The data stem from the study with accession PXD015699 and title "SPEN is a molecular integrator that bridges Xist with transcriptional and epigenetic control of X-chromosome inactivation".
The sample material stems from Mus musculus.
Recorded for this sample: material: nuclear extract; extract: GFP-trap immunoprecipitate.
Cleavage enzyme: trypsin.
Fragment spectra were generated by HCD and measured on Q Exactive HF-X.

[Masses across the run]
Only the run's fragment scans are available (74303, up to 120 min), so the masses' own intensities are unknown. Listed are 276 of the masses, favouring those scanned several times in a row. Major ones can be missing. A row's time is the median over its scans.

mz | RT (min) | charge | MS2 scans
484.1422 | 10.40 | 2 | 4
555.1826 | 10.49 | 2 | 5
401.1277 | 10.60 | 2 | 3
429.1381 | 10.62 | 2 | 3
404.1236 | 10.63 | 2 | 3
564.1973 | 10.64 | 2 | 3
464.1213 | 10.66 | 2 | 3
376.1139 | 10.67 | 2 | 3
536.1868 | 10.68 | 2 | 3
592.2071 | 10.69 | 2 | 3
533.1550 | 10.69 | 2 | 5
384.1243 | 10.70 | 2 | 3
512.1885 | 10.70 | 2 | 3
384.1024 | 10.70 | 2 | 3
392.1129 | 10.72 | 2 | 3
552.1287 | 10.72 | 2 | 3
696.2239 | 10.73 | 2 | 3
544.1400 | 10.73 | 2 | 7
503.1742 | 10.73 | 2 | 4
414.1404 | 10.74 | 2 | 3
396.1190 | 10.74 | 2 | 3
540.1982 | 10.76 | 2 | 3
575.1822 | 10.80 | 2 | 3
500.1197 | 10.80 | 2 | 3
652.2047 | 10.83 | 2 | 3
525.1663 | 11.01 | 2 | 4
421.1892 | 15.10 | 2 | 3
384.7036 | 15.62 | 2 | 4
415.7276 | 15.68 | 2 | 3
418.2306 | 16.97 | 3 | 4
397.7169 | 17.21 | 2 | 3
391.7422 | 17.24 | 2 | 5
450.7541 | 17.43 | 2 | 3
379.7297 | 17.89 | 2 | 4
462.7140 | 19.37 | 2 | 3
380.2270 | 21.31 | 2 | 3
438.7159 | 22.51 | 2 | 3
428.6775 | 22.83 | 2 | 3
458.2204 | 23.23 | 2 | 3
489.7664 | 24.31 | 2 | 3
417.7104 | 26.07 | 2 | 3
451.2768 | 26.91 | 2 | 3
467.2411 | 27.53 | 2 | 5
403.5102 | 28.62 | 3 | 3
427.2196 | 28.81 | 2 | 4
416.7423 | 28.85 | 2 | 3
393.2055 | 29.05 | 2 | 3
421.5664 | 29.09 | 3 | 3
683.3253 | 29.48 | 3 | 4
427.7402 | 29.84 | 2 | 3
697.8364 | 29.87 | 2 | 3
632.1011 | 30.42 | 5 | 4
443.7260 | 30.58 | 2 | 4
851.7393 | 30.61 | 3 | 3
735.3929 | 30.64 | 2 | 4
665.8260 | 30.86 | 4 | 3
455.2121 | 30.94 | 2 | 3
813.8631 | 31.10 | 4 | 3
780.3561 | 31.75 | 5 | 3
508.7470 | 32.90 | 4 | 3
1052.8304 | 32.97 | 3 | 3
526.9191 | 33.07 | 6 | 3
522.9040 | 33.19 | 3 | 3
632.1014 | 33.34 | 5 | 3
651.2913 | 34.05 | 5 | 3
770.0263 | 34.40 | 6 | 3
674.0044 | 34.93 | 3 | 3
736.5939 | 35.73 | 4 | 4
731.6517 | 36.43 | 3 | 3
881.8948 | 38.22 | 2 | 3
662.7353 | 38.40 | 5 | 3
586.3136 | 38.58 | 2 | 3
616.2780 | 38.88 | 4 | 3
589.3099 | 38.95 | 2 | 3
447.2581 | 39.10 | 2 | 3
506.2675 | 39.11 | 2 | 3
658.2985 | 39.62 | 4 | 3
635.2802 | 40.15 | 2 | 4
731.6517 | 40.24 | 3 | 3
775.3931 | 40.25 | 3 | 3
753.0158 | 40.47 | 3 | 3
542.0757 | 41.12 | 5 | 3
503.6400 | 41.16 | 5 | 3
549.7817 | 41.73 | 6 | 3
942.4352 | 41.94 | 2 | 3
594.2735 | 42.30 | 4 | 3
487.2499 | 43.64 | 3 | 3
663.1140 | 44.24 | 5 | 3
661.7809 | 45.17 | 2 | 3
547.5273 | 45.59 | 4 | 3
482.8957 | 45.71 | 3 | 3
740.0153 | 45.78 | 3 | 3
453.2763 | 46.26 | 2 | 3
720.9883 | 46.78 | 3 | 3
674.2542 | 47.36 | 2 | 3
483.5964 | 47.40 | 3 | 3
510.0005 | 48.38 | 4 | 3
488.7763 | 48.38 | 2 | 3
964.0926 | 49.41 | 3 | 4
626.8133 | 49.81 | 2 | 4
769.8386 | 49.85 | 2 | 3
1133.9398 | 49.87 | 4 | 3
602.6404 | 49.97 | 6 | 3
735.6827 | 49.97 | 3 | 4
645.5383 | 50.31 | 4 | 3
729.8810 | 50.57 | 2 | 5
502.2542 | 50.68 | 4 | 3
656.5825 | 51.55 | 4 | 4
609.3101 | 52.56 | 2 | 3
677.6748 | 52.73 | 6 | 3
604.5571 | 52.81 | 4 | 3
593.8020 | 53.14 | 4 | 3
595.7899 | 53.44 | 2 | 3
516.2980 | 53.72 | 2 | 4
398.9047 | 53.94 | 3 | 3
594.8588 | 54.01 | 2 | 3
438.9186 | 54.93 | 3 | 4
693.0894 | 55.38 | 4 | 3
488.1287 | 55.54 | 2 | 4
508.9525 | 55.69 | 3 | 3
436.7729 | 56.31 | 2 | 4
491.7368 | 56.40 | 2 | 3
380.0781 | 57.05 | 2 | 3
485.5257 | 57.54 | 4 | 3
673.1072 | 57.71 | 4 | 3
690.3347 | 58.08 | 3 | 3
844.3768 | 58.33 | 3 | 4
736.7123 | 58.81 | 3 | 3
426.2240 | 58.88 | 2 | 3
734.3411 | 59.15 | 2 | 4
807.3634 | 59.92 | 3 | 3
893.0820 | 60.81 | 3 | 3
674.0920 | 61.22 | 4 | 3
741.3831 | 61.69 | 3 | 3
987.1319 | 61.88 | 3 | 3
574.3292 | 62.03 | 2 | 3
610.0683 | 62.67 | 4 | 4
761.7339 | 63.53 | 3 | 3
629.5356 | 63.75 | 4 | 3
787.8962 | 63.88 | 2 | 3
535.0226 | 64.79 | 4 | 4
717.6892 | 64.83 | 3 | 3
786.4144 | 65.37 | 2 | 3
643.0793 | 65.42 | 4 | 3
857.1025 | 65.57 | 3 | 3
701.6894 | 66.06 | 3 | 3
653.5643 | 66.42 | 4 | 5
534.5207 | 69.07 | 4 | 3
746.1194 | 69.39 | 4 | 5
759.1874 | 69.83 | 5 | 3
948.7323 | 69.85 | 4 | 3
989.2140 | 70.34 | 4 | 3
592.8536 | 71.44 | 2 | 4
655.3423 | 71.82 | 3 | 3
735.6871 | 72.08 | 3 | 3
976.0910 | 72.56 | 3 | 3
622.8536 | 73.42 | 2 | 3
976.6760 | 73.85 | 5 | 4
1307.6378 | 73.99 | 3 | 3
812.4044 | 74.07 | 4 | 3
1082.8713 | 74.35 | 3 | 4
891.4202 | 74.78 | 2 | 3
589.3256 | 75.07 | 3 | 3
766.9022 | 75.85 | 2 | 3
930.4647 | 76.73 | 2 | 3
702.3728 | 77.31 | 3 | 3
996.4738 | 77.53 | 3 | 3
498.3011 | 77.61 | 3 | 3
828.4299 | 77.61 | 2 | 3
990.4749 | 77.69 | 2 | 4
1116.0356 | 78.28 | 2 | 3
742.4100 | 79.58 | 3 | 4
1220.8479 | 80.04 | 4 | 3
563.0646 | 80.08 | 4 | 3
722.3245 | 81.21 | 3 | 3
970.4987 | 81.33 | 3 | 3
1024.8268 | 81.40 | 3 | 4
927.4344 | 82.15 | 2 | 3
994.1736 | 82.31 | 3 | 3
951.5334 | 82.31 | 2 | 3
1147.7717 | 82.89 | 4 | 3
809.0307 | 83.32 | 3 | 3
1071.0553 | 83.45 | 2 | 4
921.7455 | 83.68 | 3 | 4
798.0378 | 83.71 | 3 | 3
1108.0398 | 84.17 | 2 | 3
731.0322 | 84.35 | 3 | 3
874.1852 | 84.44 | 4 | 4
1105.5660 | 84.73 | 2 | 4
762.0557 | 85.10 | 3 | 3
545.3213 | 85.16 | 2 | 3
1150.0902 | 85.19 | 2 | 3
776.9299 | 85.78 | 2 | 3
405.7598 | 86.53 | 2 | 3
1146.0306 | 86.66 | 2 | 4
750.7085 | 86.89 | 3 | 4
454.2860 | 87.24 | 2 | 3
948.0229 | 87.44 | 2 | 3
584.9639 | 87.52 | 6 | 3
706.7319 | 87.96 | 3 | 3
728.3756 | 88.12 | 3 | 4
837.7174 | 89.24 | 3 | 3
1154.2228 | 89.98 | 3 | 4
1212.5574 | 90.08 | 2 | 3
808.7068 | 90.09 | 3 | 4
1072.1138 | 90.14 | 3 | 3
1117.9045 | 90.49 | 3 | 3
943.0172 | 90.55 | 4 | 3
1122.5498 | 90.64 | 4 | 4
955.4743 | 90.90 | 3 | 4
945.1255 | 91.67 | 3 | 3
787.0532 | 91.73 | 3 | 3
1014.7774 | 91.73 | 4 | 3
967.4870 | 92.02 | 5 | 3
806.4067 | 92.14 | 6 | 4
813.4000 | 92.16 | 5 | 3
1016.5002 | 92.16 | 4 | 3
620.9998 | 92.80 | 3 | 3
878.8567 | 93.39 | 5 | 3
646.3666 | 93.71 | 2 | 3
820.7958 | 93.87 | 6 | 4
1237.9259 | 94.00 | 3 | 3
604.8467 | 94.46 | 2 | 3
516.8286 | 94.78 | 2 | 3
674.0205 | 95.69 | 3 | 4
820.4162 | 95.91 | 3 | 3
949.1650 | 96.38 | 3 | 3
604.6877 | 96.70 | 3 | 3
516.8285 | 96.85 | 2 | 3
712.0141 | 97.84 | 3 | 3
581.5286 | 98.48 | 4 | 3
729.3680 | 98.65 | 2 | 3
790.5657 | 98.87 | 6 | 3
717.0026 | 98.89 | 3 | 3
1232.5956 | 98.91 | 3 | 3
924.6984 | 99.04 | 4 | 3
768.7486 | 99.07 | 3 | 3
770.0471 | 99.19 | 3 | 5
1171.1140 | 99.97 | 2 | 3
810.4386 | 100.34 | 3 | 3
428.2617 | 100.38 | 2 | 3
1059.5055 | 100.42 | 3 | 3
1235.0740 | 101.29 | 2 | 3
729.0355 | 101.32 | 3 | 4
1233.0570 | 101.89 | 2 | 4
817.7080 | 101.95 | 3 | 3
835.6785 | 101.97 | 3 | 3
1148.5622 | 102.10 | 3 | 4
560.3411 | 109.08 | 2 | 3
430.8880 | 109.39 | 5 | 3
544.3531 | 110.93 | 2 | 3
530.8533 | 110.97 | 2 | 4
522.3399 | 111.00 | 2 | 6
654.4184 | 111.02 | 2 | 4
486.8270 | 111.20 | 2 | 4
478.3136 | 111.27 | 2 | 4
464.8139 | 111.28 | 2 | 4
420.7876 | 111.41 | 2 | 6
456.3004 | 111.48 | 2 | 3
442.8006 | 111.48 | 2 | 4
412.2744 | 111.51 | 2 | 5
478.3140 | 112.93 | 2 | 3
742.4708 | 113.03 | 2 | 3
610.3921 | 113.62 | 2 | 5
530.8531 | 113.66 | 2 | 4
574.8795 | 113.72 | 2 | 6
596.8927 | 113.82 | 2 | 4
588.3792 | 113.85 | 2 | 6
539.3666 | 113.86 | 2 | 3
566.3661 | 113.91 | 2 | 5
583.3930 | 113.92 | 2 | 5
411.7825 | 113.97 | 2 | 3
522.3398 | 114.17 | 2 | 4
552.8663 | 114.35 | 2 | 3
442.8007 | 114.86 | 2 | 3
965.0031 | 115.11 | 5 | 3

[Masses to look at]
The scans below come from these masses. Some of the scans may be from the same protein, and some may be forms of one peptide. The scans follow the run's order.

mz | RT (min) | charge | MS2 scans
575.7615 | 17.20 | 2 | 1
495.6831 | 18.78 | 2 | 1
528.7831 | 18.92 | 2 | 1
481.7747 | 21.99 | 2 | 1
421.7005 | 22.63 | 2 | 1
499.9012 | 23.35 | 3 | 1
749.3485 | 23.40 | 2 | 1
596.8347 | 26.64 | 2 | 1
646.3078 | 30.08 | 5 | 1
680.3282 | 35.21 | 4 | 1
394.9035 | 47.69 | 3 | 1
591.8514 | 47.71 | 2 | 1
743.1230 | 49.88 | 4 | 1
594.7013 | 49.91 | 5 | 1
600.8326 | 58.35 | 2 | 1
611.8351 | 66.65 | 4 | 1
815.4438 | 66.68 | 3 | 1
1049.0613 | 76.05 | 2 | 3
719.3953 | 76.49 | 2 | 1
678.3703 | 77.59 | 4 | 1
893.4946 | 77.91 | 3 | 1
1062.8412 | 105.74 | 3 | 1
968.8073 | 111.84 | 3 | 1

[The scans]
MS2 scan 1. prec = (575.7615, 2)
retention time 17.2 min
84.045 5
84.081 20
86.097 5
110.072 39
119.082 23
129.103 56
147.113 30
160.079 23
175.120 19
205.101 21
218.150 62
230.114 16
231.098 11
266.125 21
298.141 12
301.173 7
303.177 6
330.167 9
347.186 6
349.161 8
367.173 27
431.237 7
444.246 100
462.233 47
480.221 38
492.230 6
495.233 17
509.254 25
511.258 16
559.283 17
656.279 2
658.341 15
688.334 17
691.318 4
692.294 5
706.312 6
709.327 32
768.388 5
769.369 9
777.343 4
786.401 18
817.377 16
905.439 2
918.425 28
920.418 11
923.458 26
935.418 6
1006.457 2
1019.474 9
Proposed peptide: MTTEEQQQR
ID confidence: 90%
Not ruled out: -
Interpreted peaks:
84.045 5 (immonium E-H2O)
84.081 20 (?)
86.097 5 (?)
110.072 39 (?)
119.082 23 (?)
129.103 56 (?)
147.113 30 (?)
160.079 23 (?)
175.120 19 (y1)
205.101 21 (a2)
218.150 62 (?)
230.114 16 (?)
231.098 11 (?)
266.125 21 (?)
298.141 12 (?)
301.173 7 (?)
303.177 6 (y2)
330.167 9 (?)
347.186 6 (?)
349.161 8 (?)
367.173 27 (?)
431.237 7 (y3)
444.246 100 (?)
462.233 47 (?)
480.221 38 (?)
492.230 6 (?)
495.233 17 (?)
509.254 25 (?)
511.258 16 (?)
559.283 17 (?)
656.279 2 (?)
658.341 15 (?)
688.334 17 (y5)
691.318 4 (?)
692.294 5 (?)
706.312 6 (?)
709.327 32 (?)
768.388 5 (?)
769.369 9 (?)
777.343 4 (?)
786.401 18 (?)
817.377 16 (y6)
905.439 2 (?)
918.425 28 (y7)
920.418 11 (?)
923.458 26 (?)
935.418 6 (?)
1006.457 2 (?)
1019.474 9 (y8)

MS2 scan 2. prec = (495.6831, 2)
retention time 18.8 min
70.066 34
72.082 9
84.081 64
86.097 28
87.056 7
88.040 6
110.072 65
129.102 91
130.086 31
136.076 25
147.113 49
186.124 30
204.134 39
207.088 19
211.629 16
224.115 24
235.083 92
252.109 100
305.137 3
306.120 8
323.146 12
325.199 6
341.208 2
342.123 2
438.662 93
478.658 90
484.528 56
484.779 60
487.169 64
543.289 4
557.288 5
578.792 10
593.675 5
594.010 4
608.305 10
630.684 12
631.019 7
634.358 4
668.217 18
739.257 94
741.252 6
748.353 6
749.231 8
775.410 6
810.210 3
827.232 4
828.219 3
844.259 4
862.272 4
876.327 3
Proposed peptide: NHACE(-h2o)M(ox)CGK
ID confidence: 85%
Not ruled out: -
Interpreted peaks:
70.066 34 (?)
72.082 9 (?)
84.081 64 (immonium K-NH3)
86.097 28 (?)
87.056 7 (a1)
88.040 6 (?)
110.072 65 (immonium H)
129.102 91 (y1-H2O)
130.086 31 (y1-NH3)
136.076 25 (?)
147.113 49 (y1)
186.124 30 (y2-H2O)
204.134 39 (y2)
207.088 19 (?)
211.629 16 (?)
224.115 24 (a2)
235.083 92 (b2-NH3)
252.109 100 (b2)
305.137 3 (b3-H2O)
306.120 8 (b3-NH3)
323.146 12 (b3)
325.199 6 (?)
341.208 2 (?)
342.123 2 (?)
438.662 93 (y8^2+)
478.658 90 (?)
484.528 56 (?)
484.779 60 (?)
487.169 64 (parent-NH3^2+)
543.289 4 (?)
557.288 5 (?)
578.792 10 (?)
593.675 5 (?)
594.010 4 (?)
608.305 10 (?)
630.684 12 (?)
631.019 7 (?)
634.358 4 (?)
668.217 18 (y6)
739.257 94 (y7)
741.252 6 (?)
748.353 6 (?)
749.231 8 (?)
775.410 6 (?)
810.210 3 (?)
827.232 4 (b8-NH3)
828.219 3 (?)
844.259 4 (b8)
862.272 4 (?)
876.327 3 (?)

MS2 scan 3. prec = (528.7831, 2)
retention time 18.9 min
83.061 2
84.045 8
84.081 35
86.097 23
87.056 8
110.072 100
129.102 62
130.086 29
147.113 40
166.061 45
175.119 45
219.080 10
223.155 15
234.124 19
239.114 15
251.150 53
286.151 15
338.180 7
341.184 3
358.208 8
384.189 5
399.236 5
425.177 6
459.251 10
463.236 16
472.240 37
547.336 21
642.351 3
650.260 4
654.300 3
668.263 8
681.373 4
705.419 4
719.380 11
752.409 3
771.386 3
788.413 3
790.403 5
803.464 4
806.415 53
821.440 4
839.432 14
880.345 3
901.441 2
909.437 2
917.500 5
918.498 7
Proposed peptide: IHSGDKPFR
ID confidence: 80%
Not ruled out: -
Interpreted peaks:
83.061 2 (?)
84.045 8 (?)
84.081 35 (immonium K-NH3)
86.097 23 (immonium L/I)
87.056 8 (?)
110.072 100 (immonium H)
129.102 62 (?)
130.086 29 (?)
147.113 40 (?)
166.061 45 (?)
175.119 45 (y1)
219.080 10 (?)
223.155 15 (a2)
234.124 19 (?)
239.114 15 (?)
251.150 53 (b2)
286.151 15 (?)
338.180 7 (b3)
341.184 3 (internal DKP)
358.208 8 (?)
384.189 5 (?)
399.236 5 (?)
425.177 6 (?)
459.251 10 (?)
463.236 16 (y8-H2O^2+)
472.240 37 (y8^2+)
547.336 21 (y4)
642.351 3 (?)
650.260 4 (?)
654.300 3 (?)
668.263 8 (?)
681.373 4 (?)
705.419 4 (?)
719.380 11 (y6)
752.409 3 (?)
771.386 3 (?)
788.413 3 (y7-H2O)
790.403 5 (?)
803.464 4 (?)
806.415 53 (y7)
821.440 4 (?)
839.432 14 (?)
880.345 3 (?)
901.441 2 (?)
909.437 2 (?)
917.500 5 (?)
918.498 7 (?)

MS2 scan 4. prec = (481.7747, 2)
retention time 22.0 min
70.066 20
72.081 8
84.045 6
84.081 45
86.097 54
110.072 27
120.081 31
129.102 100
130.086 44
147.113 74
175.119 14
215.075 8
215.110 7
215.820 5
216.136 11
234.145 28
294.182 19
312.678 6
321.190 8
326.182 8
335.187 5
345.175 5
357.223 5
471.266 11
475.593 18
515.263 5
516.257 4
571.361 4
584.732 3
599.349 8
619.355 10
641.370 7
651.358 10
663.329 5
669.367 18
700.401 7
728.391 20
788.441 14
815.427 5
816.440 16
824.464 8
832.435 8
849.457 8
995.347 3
Proposed peptide: ISRNPTFK
ID confidence: 99%
Not ruled out: -
Interpreted peaks:
70.066 20 (immonium P)
72.081 8 (?)
84.045 6 (?)
84.081 45 (immonium K-NH3)
86.097 54 (immonium L/I)
110.072 27 (?)
120.081 31 (immonium F)
129.102 100 (y1-H2O)
130.086 44 (y1-NH3)
147.113 74 (y1)
175.119 14 (?)
215.075 8 (?)
215.110 7 (?)
215.820 5 (?)
216.136 11 (?)
234.145 28 (?)
294.182 19 (y2)
312.678 6 (?)
321.190 8 (?)
326.182 8 (b6-H2O^2+)
335.187 5 (b6^2+)
345.175 5 (?)
357.223 5 (b3)
471.266 11 (b4)
475.593 18 (?)
515.263 5 (?)
516.257 4 (?)
571.361 4 (?)
584.732 3 (?)
599.349 8 (?)
619.355 10 (?)
641.370 7 (a6)
651.358 10 (b6-H2O)
663.329 5 (?)
669.367 18 (b6)
700.401 7 (?)
728.391 20 (?)
788.441 14 (a7)
815.427 5 (?)
816.440 16 (b7)
824.464 8 (?)
832.435 8 (y7-NH3)
849.457 8 (y7)
995.347 3 (?)

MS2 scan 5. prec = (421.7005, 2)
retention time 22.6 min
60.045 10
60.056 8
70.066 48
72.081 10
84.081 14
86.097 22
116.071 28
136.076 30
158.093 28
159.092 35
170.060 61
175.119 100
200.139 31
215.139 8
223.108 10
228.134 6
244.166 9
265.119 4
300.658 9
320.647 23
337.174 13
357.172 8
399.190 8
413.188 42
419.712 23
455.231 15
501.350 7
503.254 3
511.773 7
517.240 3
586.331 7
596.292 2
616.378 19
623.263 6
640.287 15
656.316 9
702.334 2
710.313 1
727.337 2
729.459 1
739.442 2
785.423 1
Proposed peptide: none found

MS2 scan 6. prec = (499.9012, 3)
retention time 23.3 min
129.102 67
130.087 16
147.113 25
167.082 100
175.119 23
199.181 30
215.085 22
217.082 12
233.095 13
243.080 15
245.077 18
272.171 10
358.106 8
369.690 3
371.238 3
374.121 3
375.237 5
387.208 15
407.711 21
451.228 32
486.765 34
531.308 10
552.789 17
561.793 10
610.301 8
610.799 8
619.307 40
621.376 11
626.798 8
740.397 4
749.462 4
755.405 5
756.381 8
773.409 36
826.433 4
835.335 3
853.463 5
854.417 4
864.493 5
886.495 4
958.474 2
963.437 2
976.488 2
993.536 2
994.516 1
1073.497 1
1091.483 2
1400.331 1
Proposed peptide: EMDEEDKAFKQK
ID confidence: 99%
Not ruled out: -
Interpreted peaks:
129.102 67 (y1-H2O)
130.087 16 (y1-NH3)
147.113 25 (y1)
167.082 100 (?)
175.119 23 (?)
199.181 30 (?)
215.085 22 (?)
217.082 12 (?)
233.095 13 (a2)
243.080 15 (b2-H2O)
245.077 18 (?)
272.171 10 (?)
358.106 8 (b3-H2O)
369.690 3 (?)
371.238 3 (?)
374.121 3 (internal DEE)
375.237 5 (y6^2+)
387.208 15 (?)
407.711 21 (?)
451.228 32 (?)
486.765 34 (?)
531.308 10 (?)
552.789 17 (y9-H2O^2+)
561.793 10 (y9^2+)
610.301 8 (y10-H2O^2+)
610.799 8 (y10-NH3^2+)
619.307 40 (y10^2+)
621.376 11 (y5)
626.798 8 (?)
740.397 4 (?)
749.462 4 (y6)
755.405 5 (?)
756.381 8 (?)
773.409 36 (?)
826.433 4 (?)
835.335 3 (?)
853.463 5 (?)
854.417 4 (?)
864.493 5 (y7)
886.495 4 (?)
958.474 2 (?)
963.437 2 (?)
976.488 2 (?)
993.536 2 (y8)
994.516 1 (?)
1073.497 1 (?)
1091.483 2 (?)
1400.331 1 (?)

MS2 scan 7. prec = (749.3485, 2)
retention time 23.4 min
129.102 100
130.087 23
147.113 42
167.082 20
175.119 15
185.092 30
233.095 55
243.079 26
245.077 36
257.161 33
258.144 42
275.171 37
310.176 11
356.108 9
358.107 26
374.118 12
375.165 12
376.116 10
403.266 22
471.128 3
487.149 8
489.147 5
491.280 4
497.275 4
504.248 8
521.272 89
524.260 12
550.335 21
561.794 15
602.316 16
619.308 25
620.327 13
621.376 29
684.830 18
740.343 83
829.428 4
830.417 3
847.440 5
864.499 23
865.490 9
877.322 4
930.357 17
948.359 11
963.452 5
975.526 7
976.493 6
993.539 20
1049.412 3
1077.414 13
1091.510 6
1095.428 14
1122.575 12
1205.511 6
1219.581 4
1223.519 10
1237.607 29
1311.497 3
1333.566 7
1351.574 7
Same neutral mass as scan 6, in a different charge state and at about the same time. Recurring here: that scan's y1, y5, y7, y8, y9^2+ and y10^2+.
Proposed peptide: EMDEEDKAFKQK
ID confidence: 99%
Not ruled out: -
Interpreted peaks:
129.102 100 (y1-H2O)
130.087 23 (y1-NH3)
147.113 42 (y1)
167.082 20 (?)
175.119 15 (?)
185.092 30 (?)
233.095 55 (a2)
243.079 26 (b2-H2O)
245.077 36 (internal DE)
257.161 33 (y2-H2O)
258.144 42 (y2-NH3)
275.171 37 (y2)
310.176 11 (?)
356.108 9 (internal DEE-H2O)
358.107 26 (b3-H2O)
374.118 12 (internal DEE)
375.165 12 (?)
376.116 10 (b3)
403.266 22 (y3)
471.128 3 (?)
487.149 8 (b4-H2O)
489.147 5 (internal DEED)
491.280 4 (?)
497.275 4 (y8^2+)
504.248 8 (?)
521.272 89 (?)
524.260 12 (?)
550.335 21 (y4)
561.794 15 (y9^2+)
602.316 16 (?)
619.308 25 (y10^2+)
620.327 13 (?)
621.376 29 (y5)
684.830 18 (y11^2+)
740.343 83 (parent-H2O^2+)
829.428 4 (?)
830.417 3 (?)
847.440 5 (?)
864.499 23 (y7)
865.490 9 (?)
877.322 4 (b7)
930.357 17 (b8-H2O)
948.359 11 (b8)
963.452 5 (?)
975.526 7 (y8-H2O)
976.493 6 (y8-NH3)
993.539 20 (y8)
1049.412 3 (?)
1077.414 13 (b9-H2O)
1091.510 6 (?)
1095.428 14 (b9)
1122.575 12 (y9)
1205.511 6 (b10-H2O)
1219.581 4 (y10-H2O)
1223.519 10 (b10)
1237.607 29 (y10)
1311.497 3 (?)
1333.566 7 (b11-H2O)
1351.574 7 (b11)

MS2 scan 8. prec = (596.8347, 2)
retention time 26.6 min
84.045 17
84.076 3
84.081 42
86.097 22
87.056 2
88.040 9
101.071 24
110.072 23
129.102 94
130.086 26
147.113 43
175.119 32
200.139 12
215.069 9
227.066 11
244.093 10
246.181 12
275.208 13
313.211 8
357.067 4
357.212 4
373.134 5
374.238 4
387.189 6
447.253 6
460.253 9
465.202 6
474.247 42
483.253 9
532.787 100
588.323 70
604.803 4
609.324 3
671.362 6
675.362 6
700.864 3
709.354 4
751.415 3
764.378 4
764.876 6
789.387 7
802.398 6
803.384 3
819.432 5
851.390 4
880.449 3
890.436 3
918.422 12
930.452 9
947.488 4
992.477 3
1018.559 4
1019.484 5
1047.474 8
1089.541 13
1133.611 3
Proposed peptide: RREFVMQVK
ID confidence: 99%
Not ruled out: -
Interpreted peaks:
84.045 17 (immonium E-H2O)
84.076 3 (?)
84.081 42 (immonium K-NH3)
86.097 22 (?)
87.056 2 (?)
88.040 9 (?)
101.071 24 (immonium Q)
110.072 23 (?)
129.102 94 (y1-H2O)
130.086 26 (y1-NH3)
147.113 43 (y1)
175.119 32 (?)
200.139 12 (?)
215.069 9 (?)
227.066 11 (?)
244.093 10 (?)
246.181 12 (y2)
275.208 13 (?)
313.211 8 (b2)
357.067 4 (?)
357.212 4 (y3-NH3)
373.134 5 (?)
374.238 4 (y3)
387.189 6 (?)
447.253 6 (?)
460.253 9 (?)
465.202 6 (?)
474.247 42 (b7^2+)
483.253 9 (?)
532.787 100 (?)
588.323 70 (parent-NH3^2+)
604.803 4 (?)
609.324 3 (?)
671.362 6 (b5-NH3)
675.362 6 (?)
700.864 3 (?)
709.354 4 (?)
751.415 3 (y6)
764.378 4 (?)
764.876 6 (?)
789.387 7 (?)
802.398 6 (b6-NH3)
803.384 3 (?)
819.432 5 (b6)
851.390 4 (?)
880.449 3 (y7)
890.436 3 (?)
918.422 12 (?)
930.452 9 (b7-NH3)
947.488 4 (b7)
992.477 3 (?)
1018.559 4 (y8-H2O)
1019.484 5 (?)
1047.474 8 (?)
1089.541 13 (?)
1133.611 3 (?)

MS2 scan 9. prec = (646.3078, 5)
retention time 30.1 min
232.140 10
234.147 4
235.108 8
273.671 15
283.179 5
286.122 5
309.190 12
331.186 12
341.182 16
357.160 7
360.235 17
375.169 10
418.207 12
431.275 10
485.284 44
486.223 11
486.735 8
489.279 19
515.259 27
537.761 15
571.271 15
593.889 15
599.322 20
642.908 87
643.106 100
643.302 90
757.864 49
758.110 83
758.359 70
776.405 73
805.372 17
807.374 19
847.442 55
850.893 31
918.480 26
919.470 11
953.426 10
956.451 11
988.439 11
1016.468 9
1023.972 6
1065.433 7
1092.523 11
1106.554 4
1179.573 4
Proposed peptide: not identified

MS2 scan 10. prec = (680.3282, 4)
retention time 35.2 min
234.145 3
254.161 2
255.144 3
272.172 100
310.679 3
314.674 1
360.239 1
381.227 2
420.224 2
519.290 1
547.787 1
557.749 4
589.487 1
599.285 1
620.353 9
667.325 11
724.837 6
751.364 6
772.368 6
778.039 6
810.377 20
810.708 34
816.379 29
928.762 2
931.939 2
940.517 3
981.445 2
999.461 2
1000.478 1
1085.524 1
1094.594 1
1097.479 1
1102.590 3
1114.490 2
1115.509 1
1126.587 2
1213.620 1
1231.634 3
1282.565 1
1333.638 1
Proposed peptide: no peptide assigned

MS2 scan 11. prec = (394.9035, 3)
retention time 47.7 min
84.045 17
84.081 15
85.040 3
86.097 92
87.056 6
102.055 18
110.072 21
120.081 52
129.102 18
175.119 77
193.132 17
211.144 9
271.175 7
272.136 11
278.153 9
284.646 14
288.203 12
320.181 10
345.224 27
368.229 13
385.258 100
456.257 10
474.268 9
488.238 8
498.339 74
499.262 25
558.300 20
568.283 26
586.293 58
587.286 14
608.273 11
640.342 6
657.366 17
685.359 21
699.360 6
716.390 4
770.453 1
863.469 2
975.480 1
Proposed peptide: RDLNSVLPLR
ID confidence: 99%
Not ruled out: -
Interpreted peaks:
84.045 17 (?)
84.081 15 (?)
85.040 3 (?)
86.097 92 (immonium L/I)
87.056 6 (immonium N)
102.055 18 (?)
110.072 21 (?)
120.081 52 (?)
129.102 18 (?)
175.119 77 (y1)
193.132 17 (y3^2+)
211.144 9 (internal LP)
271.175 7 (y2-NH3)
272.136 11 (b2)
278.153 9 (?)
284.646 14 (b5-H2O^2+)
288.203 12 (y2)
320.181 10 (?)
345.224 27 (?)
368.229 13 (y3-NH3)
385.258 100 (y3)
456.257 10 (?)
474.268 9 (?)
488.238 8 (?)
498.339 74 (y4)
499.262 25 (b4)
558.300 20 (a5)
568.283 26 (b5-H2O)
586.293 58 (b5)
587.286 14 (?)
608.273 11 (?)
640.342 6 (?)
657.366 17 (a6)
685.359 21 (b6)
699.360 6 (?)
716.390 4 (?)
770.453 1 (?)
863.469 2 (?)
975.480 1 (?)

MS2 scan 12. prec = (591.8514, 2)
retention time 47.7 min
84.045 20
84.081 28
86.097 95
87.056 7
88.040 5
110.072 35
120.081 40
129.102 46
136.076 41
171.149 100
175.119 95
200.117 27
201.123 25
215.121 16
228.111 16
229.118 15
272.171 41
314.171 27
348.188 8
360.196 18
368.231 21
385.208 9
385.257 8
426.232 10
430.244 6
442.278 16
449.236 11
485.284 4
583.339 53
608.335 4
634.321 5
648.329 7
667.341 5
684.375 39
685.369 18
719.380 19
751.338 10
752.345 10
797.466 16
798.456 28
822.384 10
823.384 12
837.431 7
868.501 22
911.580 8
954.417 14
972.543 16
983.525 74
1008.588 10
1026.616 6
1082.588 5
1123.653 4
Same neutral mass as scan 11, in a different charge state and at about the same time. Shared peaks include that scan's b6, y1 and y3.
Proposed peptide: RDLNSVLPLR
ID confidence: 90%
Not ruled out: -
Interpreted peaks:
84.045 20 (?)
84.081 28 (?)
86.097 95 (immonium L/I)
87.056 7 (immonium N)
88.040 5 (immonium D)
110.072 35 (?)
120.081 40 (?)
129.102 46 (?)
136.076 41 (?)
171.149 100 (?)
175.119 95 (y1)
200.117 27 (?)
201.123 25 (?)
215.121 16 (?)
228.111 16 (?)
229.118 15 (?)
272.171 41 (?)
314.171 27 (?)
348.188 8 (?)
360.196 18 (?)
368.231 21 (y3-NH3)
385.208 9 (?)
385.257 8 (y3)
426.232 10 (?)
430.244 6 (?)
442.278 16 (?)
449.236 11 (?)
485.284 4 (?)
583.339 53 (parent-NH3^2+)
608.335 4 (?)
634.321 5 (?)
648.329 7 (?)
667.341 5 (b6-H2O)
684.375 39 (?)
685.369 18 (b6)
719.380 19 (?)
751.338 10 (?)
752.345 10 (?)
797.466 16 (?)
798.456 28 (b7)
822.384 10 (?)
823.384 12 (?)
837.431 7 (?)
868.501 22 (?)
911.580 8 (y8)
954.417 14 (?)
972.543 16 (?)
983.525 74 (?)
1008.588 10 (b9)
1026.616 6 (y9)
1082.588 5 (?)
1123.653 4 (?)

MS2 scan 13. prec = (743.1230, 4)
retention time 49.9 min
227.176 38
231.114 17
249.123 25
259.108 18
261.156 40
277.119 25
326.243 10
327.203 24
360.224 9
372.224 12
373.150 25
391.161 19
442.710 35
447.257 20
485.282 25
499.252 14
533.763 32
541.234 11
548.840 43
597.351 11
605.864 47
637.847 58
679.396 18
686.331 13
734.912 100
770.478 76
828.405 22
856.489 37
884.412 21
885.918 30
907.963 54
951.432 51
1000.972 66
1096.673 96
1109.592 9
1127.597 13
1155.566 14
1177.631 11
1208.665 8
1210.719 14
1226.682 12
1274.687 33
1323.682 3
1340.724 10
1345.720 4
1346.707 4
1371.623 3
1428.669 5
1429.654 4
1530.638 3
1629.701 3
Proposed peptide: VHGHGGAGGPGLSAPEGWAPPHSPPSVLSTR
ID confidence: 60%
Not ruled out: -
Interpreted peaks:
227.176 38 (?)
231.114 17 (?)
249.123 25 (?)
259.108 18 (?)
261.156 40 (?)
277.119 25 (?)
326.243 10 (?)
327.203 24 (?)
360.224 9 (?)
372.224 12 (?)
373.150 25 (internal EGW)
391.161 19 (?)
442.710 35 (b11^2+)
447.257 20 (?)
485.282 25 (?)
499.252 14 (b12^2+)
533.763 32 (b13-H2O^2+)
541.234 11 (?)
548.840 43 (?)
597.351 11 (?)
605.864 47 (?)
637.847 58 (y12^2+)
679.396 18 (?)
686.331 13 (?)
734.912 100 (?)
770.478 76 (?)
828.405 22 (?)
856.489 37 (y8)
884.412 21 (b11)
885.918 30 (?)
907.963 54 (y17^2+)
951.432 51 (?)
1000.972 66 (?)
1096.673 96 (?)
1109.592 9 (?)
1127.597 13 (?)
1155.566 14 (b14)
1177.631 11 (y11)
1208.665 8 (?)
1210.719 14 (?)
1226.682 12 (?)
1274.687 33 (y12)
1323.682 3 (?)
1340.724 10 (?)
1345.720 4 (y13)
1346.707 4 (?)
1371.623 3 (?)
1428.669 5 (?)
1429.654 4 (?)
1530.638 3 (?)
1629.701 3 (?)
Probably co-isolated: EFNPTKPLLSVNK (2+), giving y2 261.156, b2 277.119, y3 360.224, b3 391.161, y4 447.257, y7 770.478, y10 1096.673, y11 1210.719, b11 1226.682, b12 1340.724

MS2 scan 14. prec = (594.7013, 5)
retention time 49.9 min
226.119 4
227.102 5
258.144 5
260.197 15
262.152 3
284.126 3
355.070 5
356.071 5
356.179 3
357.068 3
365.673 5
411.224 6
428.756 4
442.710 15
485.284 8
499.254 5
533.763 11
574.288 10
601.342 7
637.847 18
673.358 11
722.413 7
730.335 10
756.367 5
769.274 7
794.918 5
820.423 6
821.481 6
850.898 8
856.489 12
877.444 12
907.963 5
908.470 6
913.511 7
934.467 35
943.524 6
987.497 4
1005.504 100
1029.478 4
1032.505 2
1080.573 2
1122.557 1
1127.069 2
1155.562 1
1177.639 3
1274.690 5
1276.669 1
Proposed peptide: VHGHGGAGGPGLSAPEGWAPPHSPPSVLSTR
ID confidence: 90%
Not ruled out: -
Interpreted peaks:
226.119 4 (?)
227.102 5 (?)
258.144 5 (internal GLS)
260.197 15 (?)
262.152 3 (?)
284.126 3 (internal PEG)
355.070 5 (?)
356.071 5 (?)
356.179 3 (?)
357.068 3 (?)
365.673 5 (b9^2+)
411.224 6 (?)
428.756 4 (y8^2+)
442.710 15 (b11^2+)
485.284 8 (?)
499.254 5 (b12^2+)
533.763 11 (b13-H2O^2+)
574.288 10 (?)
601.342 7 (?)
637.847 18 (y12^2+)
673.358 11 (y13^2+)
722.413 7 (?)
730.335 10 (b9)
756.367 5 (?)
769.274 7 (?)
794.918 5 (y15^2+)
820.423 6 (?)
821.481 6 (?)
850.898 8 (?)
856.489 12 (y8)
877.444 12 (?)
907.963 5 (y17^2+)
908.470 6 (y17^2+ 13C)
913.511 7 (?)
934.467 35 (y18-H2O^2+)
943.524 6 (y9)
987.497 4 (?)
1005.504 100 (?)
1029.478 4 (?)
1032.505 2 (?)
1080.573 2 (y10)
1122.557 1 (?)
1127.069 2 (?)
1155.562 1 (b14)
1177.639 3 (y11)
1274.690 5 (y12)
1276.669 1 (?)

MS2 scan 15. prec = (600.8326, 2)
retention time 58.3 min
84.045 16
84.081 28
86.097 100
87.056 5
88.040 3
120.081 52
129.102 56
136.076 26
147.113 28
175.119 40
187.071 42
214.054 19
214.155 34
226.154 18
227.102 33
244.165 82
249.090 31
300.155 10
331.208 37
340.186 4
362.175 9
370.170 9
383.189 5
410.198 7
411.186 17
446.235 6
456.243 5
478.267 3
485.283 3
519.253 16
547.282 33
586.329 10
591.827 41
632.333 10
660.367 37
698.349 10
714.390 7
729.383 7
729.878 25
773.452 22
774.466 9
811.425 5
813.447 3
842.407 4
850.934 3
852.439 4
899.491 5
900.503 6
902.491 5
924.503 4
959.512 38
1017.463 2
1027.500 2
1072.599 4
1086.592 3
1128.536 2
Proposed peptide: QLGELLTDGVR
ID confidence: 99%
Not ruled out: -
Interpreted peaks:
84.045 16 (immonium E-H2O)
84.081 28 (?)
86.097 100 (immonium L/I)
87.056 5 (?)
88.040 3 (immonium D)
120.081 52 (?)
129.102 56 (?)
136.076 26 (?)
147.113 28 (?)
175.119 40 (y1)
187.071 42 (internal GE)
214.054 19 (?)
214.155 34 (a2)
226.154 18 (?)
227.102 33 (?)
244.165 82 (?)
249.090 31 (?)
300.155 10 (internal LGE)
331.208 37 (y3)
340.186 4 (?)
362.175 9 (?)
370.170 9 (?)
383.189 5 (?)
410.198 7 (?)
411.186 17 (b4-NH3)
446.235 6 (y4)
456.243 5 (?)
478.267 3 (?)
485.283 3 (?)
519.253 16 (?)
547.282 33 (y5)
586.329 10 (?)
591.827 41 (parent-H2O^2+)
632.333 10 (?)
660.367 37 (y6)
698.349 10 (?)
714.390 7 (?)
729.383 7 (?)
729.878 25 (?)
773.452 22 (y7)
774.466 9 (?)
811.425 5 (?)
813.447 3 (?)
842.407 4 (?)
850.934 3 (?)
852.439 4 (b8-H2O)
899.491 5 (?)
900.503 6 (?)
902.491 5 (y8)
924.503 4 (?)
959.512 38 (y9)
1017.463 2 (?)
1027.500 2 (?)
1072.599 4 (y10)
1086.592 3 (?)
1128.536 2 (?)

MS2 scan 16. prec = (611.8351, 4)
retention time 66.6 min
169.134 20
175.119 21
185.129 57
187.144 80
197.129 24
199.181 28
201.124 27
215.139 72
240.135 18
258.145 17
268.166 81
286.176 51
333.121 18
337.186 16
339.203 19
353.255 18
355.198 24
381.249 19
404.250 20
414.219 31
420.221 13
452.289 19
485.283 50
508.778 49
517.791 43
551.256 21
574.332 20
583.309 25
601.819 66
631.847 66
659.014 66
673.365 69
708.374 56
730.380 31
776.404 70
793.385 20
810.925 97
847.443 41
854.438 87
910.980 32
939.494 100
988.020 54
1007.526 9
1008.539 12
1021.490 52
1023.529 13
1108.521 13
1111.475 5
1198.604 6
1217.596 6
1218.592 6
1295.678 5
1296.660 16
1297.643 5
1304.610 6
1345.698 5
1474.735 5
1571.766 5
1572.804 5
Proposed peptide: ALTLAPGLSPARPLFGSDFEKEK
ID confidence: 90%
Not ruled out: -
Interpreted peaks:
169.134 20 (?)
175.119 21 (?)
185.129 57 (b2)
187.144 80 (?)
197.129 24 (?)
199.181 28 (?)
201.124 27 (?)
215.139 72 (?)
240.135 18 (?)
258.145 17 (y2-H2O)
268.166 81 (b3-H2O)
286.176 51 (b3)
333.121 18 (?)
337.186 16 (?)
339.203 19 (internal LAPG)
353.255 18 (?)
355.198 24 (internal PGLS)
381.249 19 (b4-H2O)
404.250 20 (y3)
414.219 31 (?)
420.221 13 (?)
452.289 19 (b5-H2O)
485.283 50 (?)
508.778 49 (?)
517.791 43 (?)
551.256 21 (?)
574.332 20 (?)
583.309 25 (?)
601.819 66 (?)
631.847 66 (?)
659.014 66 (y18^3+)
673.365 69 (?)
708.374 56 (?)
730.380 31 (?)
776.404 70 (?)
793.385 20 (?)
810.925 97 (y14^2+)
847.443 41 (?)
854.438 87 (y15^2+)
910.980 32 (y16^2+)
939.494 100 (y17^2+)
988.020 54 (y18^2+)
1007.526 9 (?)
1008.539 12 (?)
1021.490 52 (?)
1023.529 13 (y19^2+)
1108.521 13 (?)
1111.475 5 (?)
1198.604 6 (?)
1217.596 6 (?)
1218.592 6 (?)
1295.678 5 (?)
1296.660 16 (y11)
1297.643 5 (?)
1304.610 6 (?)
1345.698 5 (?)
1474.735 5 (?)
1571.766 5 (?)
1572.804 5 (?)

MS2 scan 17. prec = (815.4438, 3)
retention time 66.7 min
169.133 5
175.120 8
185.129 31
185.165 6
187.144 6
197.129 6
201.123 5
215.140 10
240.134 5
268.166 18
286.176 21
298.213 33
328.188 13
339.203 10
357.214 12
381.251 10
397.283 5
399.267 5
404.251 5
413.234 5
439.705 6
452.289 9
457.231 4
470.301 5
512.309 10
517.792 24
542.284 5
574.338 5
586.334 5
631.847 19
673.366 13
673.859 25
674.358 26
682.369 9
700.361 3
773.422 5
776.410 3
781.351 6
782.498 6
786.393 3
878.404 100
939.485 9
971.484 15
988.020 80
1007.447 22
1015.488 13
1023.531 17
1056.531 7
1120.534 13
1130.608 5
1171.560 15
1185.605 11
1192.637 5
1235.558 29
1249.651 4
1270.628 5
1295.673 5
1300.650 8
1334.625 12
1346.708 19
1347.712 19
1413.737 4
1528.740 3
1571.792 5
The same neutral mass as scan 16, at another charge and at about the same time. Shared peaks include scan 16's b2, b3, y3, y17^2+, y18^2+ and y19^2+.
Proposed peptide: ALTLAPGLSPARPLFGSDFEKEK
ID confidence: 90%
Not ruled out: -
Interpreted peaks:
169.133 5 (?)
175.120 8 (?)
185.129 31 (b2)
185.165 6 (?)
187.144 6 (?)
197.129 6 (?)
201.123 5 (?)
215.140 10 (?)
240.134 5 (?)
268.166 18 (b3-H2O)
286.176 21 (b3)
298.213 33 (?)
328.188 13 (?)
339.203 10 (internal LAPG)
357.214 12 (?)
381.251 10 (b4-H2O)
397.283 5 (?)
399.267 5 (b4)
404.251 5 (y3)
413.234 5 (?)
439.705 6 (?)
452.289 9 (b5-H2O)
457.231 4 (?)
470.301 5 (b5)
512.309 10 (?)
517.792 24 (?)
542.284 5 (?)
574.338 5 (?)
586.334 5 (?)
631.847 19 (?)
673.366 13 (?)
673.859 25 (?)
674.358 26 (?)
682.369 9 (?)
700.361 3 (?)
773.422 5 (?)
776.410 3 (?)
781.351 6 (?)
782.498 6 (?)
786.393 3 (?)
878.404 100 (?)
939.485 9 (y17^2+)
971.484 15 (?)
988.020 80 (y18^2+)
1007.447 22 (?)
1015.488 13 (?)
1023.531 17 (y19^2+)
1056.531 7 (?)
1120.534 13 (?)
1130.608 5 (y21^2+)
1171.560 15 (?)
1185.605 11 (?)
1192.637 5 (?)
1235.558 29 (?)
1249.651 4 (?)
1270.628 5 (?)
1295.673 5 (?)
1300.650 8 (?)
1334.625 12 (?)
1346.708 19 (?)
1347.712 19 (?)
1413.737 4 (?)
1528.740 3 (?)
1571.792 5 (?)
Probably co-isolated: AILVDLEPGTM(ox)DSVR (2+), giving y1 175.120, b3 298.213, b4 397.283, b5 512.309, y7 781.351, y8 878.404, y9 1007.447, y10 1120.534, y11 1235.558, y12 1334.625

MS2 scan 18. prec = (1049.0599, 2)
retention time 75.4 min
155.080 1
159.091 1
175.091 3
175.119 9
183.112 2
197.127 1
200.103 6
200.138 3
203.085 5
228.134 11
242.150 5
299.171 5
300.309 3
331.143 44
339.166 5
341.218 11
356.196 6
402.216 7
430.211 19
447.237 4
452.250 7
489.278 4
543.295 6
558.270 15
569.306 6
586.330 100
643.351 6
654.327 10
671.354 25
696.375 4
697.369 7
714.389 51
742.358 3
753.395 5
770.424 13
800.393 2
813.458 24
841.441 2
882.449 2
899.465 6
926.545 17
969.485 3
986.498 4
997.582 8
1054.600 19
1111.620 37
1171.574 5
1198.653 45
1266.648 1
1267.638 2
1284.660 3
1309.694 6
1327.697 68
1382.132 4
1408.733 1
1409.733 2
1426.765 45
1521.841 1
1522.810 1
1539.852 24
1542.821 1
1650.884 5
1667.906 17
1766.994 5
Proposed peptide: unassigned

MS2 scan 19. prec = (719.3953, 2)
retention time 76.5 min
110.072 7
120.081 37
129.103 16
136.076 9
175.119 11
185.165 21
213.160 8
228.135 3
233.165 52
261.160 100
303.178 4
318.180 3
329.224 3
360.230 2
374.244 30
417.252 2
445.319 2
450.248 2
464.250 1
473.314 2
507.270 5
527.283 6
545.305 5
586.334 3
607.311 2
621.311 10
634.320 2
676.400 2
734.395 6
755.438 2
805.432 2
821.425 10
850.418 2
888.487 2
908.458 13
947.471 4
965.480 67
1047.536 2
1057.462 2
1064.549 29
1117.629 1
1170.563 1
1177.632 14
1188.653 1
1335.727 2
Proposed peptide: LFLVGSSLNGFGAR
ID confidence: 99%
Not ruled out: -
Interpreted peaks:
110.072 7 (?)
120.081 37 (immonium F)
129.103 16 (?)
136.076 9 (?)
175.119 11 (y1)
185.165 21 (internal LV-CO)
213.160 8 (internal LV)
228.135 3 (internal LN)
233.165 52 (a2)
261.160 100 (b2)
303.178 4 (y3)
318.180 3 (?)
329.224 3 (?)
360.230 2 (internal FLV)
374.244 30 (b3)
417.252 2 (internal FLVG)
445.319 2 (a4)
450.248 2 (y4)
464.250 1 (?)
473.314 2 (b4)
507.270 5 (y5)
527.283 6 (?)
545.305 5 (?)
586.334 3 (?)
607.311 2 (?)
621.311 10 (y6)
634.320 2 (?)
676.400 2 (?)
734.395 6 (y7)
755.438 2 (?)
805.432 2 (?)
821.425 10 (y8)
850.418 2 (?)
888.487 2 (?)
908.458 13 (y9)
947.471 4 (y10-H2O)
965.480 67 (y10)
1047.536 2 (?)
1057.462 2 (?)
1064.549 29 (y11)
1117.629 1 (?)
1170.563 1 (?)
1177.632 14 (y12)
1188.653 1 (?)
1335.727 2 (?)

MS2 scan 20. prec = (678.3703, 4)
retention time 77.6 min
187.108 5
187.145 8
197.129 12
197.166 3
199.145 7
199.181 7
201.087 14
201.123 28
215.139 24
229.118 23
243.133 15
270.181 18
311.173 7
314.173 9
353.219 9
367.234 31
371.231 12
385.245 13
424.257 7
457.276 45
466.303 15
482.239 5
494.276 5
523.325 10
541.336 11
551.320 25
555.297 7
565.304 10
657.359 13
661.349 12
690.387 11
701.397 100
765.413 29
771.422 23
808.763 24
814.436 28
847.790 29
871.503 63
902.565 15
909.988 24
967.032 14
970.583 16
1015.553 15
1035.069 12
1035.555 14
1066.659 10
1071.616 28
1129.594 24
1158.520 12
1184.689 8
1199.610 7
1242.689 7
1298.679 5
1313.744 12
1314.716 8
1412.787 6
Proposed peptide: GLVETAAHLGYSVVAINHIVDFKEK
ID confidence: 99%
Not ruled out: -
Interpreted peaks:
187.108 5 (?)
187.145 8 (?)
197.129 12 (?)
197.166 3 (?)
199.145 7 (?)
199.181 7 (?)
201.087 14 (?)
201.123 28 (?)
215.139 24 (?)
229.118 23 (?)
243.133 15 (?)
270.181 18 (b3)
311.173 7 (?)
314.173 9 (?)
353.219 9 (?)
367.234 31 (?)
371.231 12 (?)
385.245 13 (?)
424.257 7 (?)
457.276 45 (?)
466.303 15 (?)
482.239 5 (?)
494.276 5 (?)
523.325 10 (?)
541.336 11 (?)
551.320 25 (y4)
555.297 7 (?)
565.304 10 (y9^2+)
657.359 13 (y11^2+)
661.349 12 (?)
690.387 11 (y18^3+)
701.397 100 (?)
765.413 29 (y6)
771.422 23 (y21^3+)
808.763 24 (?)
814.436 28 (y22^3+)
847.790 29 (?)
871.503 63 (?)
902.565 15 (?)
909.988 24 (y16^2+)
967.032 14 (?)
970.583 16 (?)
1015.553 15 (y8)
1035.069 12 (y18^2+)
1035.555 14 (?)
1066.659 10 (?)
1071.616 28 (?)
1129.594 24 (y9)
1158.520 12 (?)
1184.689 8 (?)
1199.610 7 (b12)
1242.689 7 (y10)
1298.679 5 (b13)
1313.744 12 (y11)
1314.716 8 (?)
1412.787 6 (y12)
Probably co-isolated: AVITVGIPFPNVK (2+), giving b4 385.245, y4 457.276, b6 541.336, y6 701.397, y8 871.503, y10 1071.616

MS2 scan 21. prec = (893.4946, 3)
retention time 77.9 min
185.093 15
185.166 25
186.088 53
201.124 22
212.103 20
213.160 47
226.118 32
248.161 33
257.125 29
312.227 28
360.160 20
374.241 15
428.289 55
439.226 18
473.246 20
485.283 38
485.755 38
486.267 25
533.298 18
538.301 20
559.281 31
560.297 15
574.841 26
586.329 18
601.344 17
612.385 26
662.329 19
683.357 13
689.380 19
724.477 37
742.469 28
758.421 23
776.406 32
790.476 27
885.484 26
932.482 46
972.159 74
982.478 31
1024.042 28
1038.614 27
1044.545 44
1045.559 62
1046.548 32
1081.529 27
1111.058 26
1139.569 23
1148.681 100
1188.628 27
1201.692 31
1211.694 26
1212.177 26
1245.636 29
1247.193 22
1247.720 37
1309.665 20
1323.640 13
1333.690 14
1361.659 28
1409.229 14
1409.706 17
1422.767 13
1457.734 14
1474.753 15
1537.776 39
Proposed peptide: NAAENMLEILGFKVPQAQPAKPALK
ID confidence: 90%
Not ruled out: -
Interpreted peaks:
185.093 15 (?)
185.166 25 (?)
186.088 53 (b2)
201.124 22 (?)
212.103 20 (?)
213.160 47 (?)
226.118 32 (?)
248.161 33 (?)
257.125 29 (b3)
312.227 28 (?)
360.160 20 (?)
374.241 15 (?)
428.289 55 (y4)
439.226 18 (?)
473.246 20 (?)
485.283 38 (?)
485.755 38 (?)
486.267 25 (?)
533.298 18 (?)
538.301 20 (?)
559.281 31 (?)
560.297 15 (?)
574.841 26 (y11^2+)
586.329 18 (?)
601.344 17 (?)
612.385 26 (?)
662.329 19 (?)
683.357 13 (?)
689.380 19 (?)
724.477 37 (y7)
742.469 28 (?)
758.421 23 (?)
776.406 32 (?)
790.476 27 (y15^2+)
885.484 26 (?)
932.482 46 (?)
972.159 74 (?)
982.478 31 (?)
1024.042 28 (?)
1038.614 27 (?)
1044.545 44 (?)
1045.559 62 (?)
1046.548 32 (?)
1081.529 27 (b10-H2O)
1111.058 26 (?)
1139.569 23 (?)
1148.681 100 (y11)
1188.628 27 (?)
1201.692 31 (?)
1211.694 26 (y22^2+)
1212.177 26 (?)
1245.636 29 (?)
1247.193 22 (y23^2+)
1247.720 37 (?)
1309.665 20 (?)
1323.640 13 (?)
1333.690 14 (?)
1361.659 28 (?)
1409.229 14 (?)
1409.706 17 (?)
1422.767 13 (?)
1457.734 14 (?)
1474.753 15 (?)
1537.776 39 (?)

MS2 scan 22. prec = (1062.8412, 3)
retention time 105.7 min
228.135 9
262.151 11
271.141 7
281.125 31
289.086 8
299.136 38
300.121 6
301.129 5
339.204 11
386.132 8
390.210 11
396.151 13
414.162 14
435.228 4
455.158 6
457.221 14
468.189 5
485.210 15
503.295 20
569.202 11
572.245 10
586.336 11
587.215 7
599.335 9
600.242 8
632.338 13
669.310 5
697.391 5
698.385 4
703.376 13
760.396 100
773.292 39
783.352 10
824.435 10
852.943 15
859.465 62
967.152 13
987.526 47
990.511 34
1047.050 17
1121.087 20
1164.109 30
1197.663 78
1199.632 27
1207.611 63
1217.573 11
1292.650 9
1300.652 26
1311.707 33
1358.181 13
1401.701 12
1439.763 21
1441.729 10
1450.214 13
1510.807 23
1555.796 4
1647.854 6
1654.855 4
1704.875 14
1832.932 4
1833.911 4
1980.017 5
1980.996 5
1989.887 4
Proposed peptide: (ac)-MDPSNWSSFIFQGHAQNPLQVGAELQSR
ID confidence: 99%
Not ruled out: -
Interpreted peaks:
228.135 9 (internal QV)
262.151 11 (y2)
271.141 7 (?)
281.125 31 (internal PSN-H2O)
289.086 8 (b2)
299.136 38 (internal PSN)
300.121 6 (internal DPS)
301.129 5 (internal NW)
339.204 11 (internal PLQ)
386.132 8 (?)
390.210 11 (y3)
396.151 13 (?)
414.162 14 (internal DPSN)
435.228 4 (?)
455.158 6 (b4-H2O)
457.221 14 (?)
468.189 5 (?)
485.210 15 (?)
503.295 20 (y4)
569.202 11 (b5-H2O)
572.245 10 (internal PSNWS)
586.336 11 (?)
587.215 7 (b5)
599.335 9 (y11^2+)
600.242 8 (?)
632.338 13 (y5)
669.310 5 (?)
697.391 5 (?)
698.385 4 (?)
703.376 13 (y6)
760.396 100 (y7)
773.292 39 (b6)
783.352 10 (?)
824.435 10 (y15^2+)
852.943 15 (y16^2+)
859.465 62 (y8)
967.152 13 (?)
987.526 47 (y9)
990.511 34 (y18^2+)
1047.050 17 (y19^2+)
1121.087 20 (?)
1164.109 30 (y21^2+)
1197.663 78 (y11)
1199.632 27 (?)
1207.611 63 (y22^2+)
1217.573 11 (?)
1292.650 9 (?)
1300.652 26 (y23^2+)
1311.707 33 (y12)
1358.181 13 (?)
1401.701 12 (?)
1439.763 21 (y13)
1441.729 10 (?)
1450.214 13 (?)
1510.807 23 (y14)
1555.796 4 (?)
1647.854 6 (y15)
1654.855 4 (?)
1704.875 14 (y16)
1832.932 4 (y17)
1833.911 4 (?)
1980.017 5 (y18)
1980.996 5 (?)
1989.887 4 (?)

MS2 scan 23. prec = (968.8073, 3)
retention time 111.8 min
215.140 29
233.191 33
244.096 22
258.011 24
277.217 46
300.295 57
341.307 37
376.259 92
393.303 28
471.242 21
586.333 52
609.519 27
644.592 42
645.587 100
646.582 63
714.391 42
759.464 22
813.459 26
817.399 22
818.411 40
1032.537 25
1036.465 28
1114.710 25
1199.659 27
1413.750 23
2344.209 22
Proposed peptide: unidentified

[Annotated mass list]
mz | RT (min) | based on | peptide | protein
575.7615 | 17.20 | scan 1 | MTTEEQQQR | Irf2bp1
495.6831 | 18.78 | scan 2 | NHACE(-h2o)M(ox)CGK | Maz
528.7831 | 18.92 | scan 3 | IHSGDKPFR (uncertain) | Znf513, if the peptide is right
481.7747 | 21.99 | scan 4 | ISRNPTFK | Lyar
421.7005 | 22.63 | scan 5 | no label | -
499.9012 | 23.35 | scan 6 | EMDEEDKAFKQK | Tma7
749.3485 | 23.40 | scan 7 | EMDEEDKAFKQK | Tma7
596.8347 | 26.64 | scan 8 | RREFVMQVK | Stau1 (or a close relative)
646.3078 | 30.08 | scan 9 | no label | -
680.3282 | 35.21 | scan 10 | no label | -
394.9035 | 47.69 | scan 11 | RDLNSVLPLR | Tent2
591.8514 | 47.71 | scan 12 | RDLNSVLPLR | Tent2
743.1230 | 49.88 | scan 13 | VHGHGGAGGPGLSAPEGWAPPHSPPSVLSTR (uncertain) | Znf513, if the peptide is right
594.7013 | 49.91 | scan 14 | VHGHGGAGGPGLSAPEGWAPPHSPPSVLSTR | Znf513
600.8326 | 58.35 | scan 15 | QLGELLTDGVR | Irf2bp1
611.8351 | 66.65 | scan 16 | ALTLAPGLSPARPLFGSDFEKEK | Irf2bp1
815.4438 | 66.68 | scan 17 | ALTLAPGLSPARPLFGSDFEKEK | Irf2bp1
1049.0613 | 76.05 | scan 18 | no label | -
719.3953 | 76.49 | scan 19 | LFLVGSSLNGFGAR | Tent2
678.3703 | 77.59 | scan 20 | GLVETAAHLGYSVVAINHIVDFKEK | Rpp30
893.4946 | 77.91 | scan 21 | NAAENMLEILGFKVPQAQPAKPALK | Stau1
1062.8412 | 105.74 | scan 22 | (ac)-MDPSNWSSFIFQGHAQNPLQVGAELQSR | a variant or close relative of Maz
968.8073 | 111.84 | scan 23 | no label | -

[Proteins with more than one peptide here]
- Scans 1, 15, 16 and 17: 3 peptides of Interferon regulatory factor 2-binding protein 1 (Irf2bp1, Q8R3Y8). These scans cover residues 178-200, 329-339 and 395-403 of its 584 residues.
- Scans 2 and 22: 2 peptides of Myc-associated zinc finger protein (Maz, P56671) or of its close relatives.
- Scans 8 and 21: 2 peptides of Double-stranded RNA-binding protein Staufen homolog 1 (Stau1, Q9Z108). These scans cover residues 226-234 and 253-277 of its 487 residues. 1 of the peptides could also come from a close relative.
- Scans 11, 12 and 19: 2 peptides of Poly(A) RNA polymerase GLD2 (Tent2, Q91YI6). These scans cover residues 197-210 and 469-478 of its 484 residues.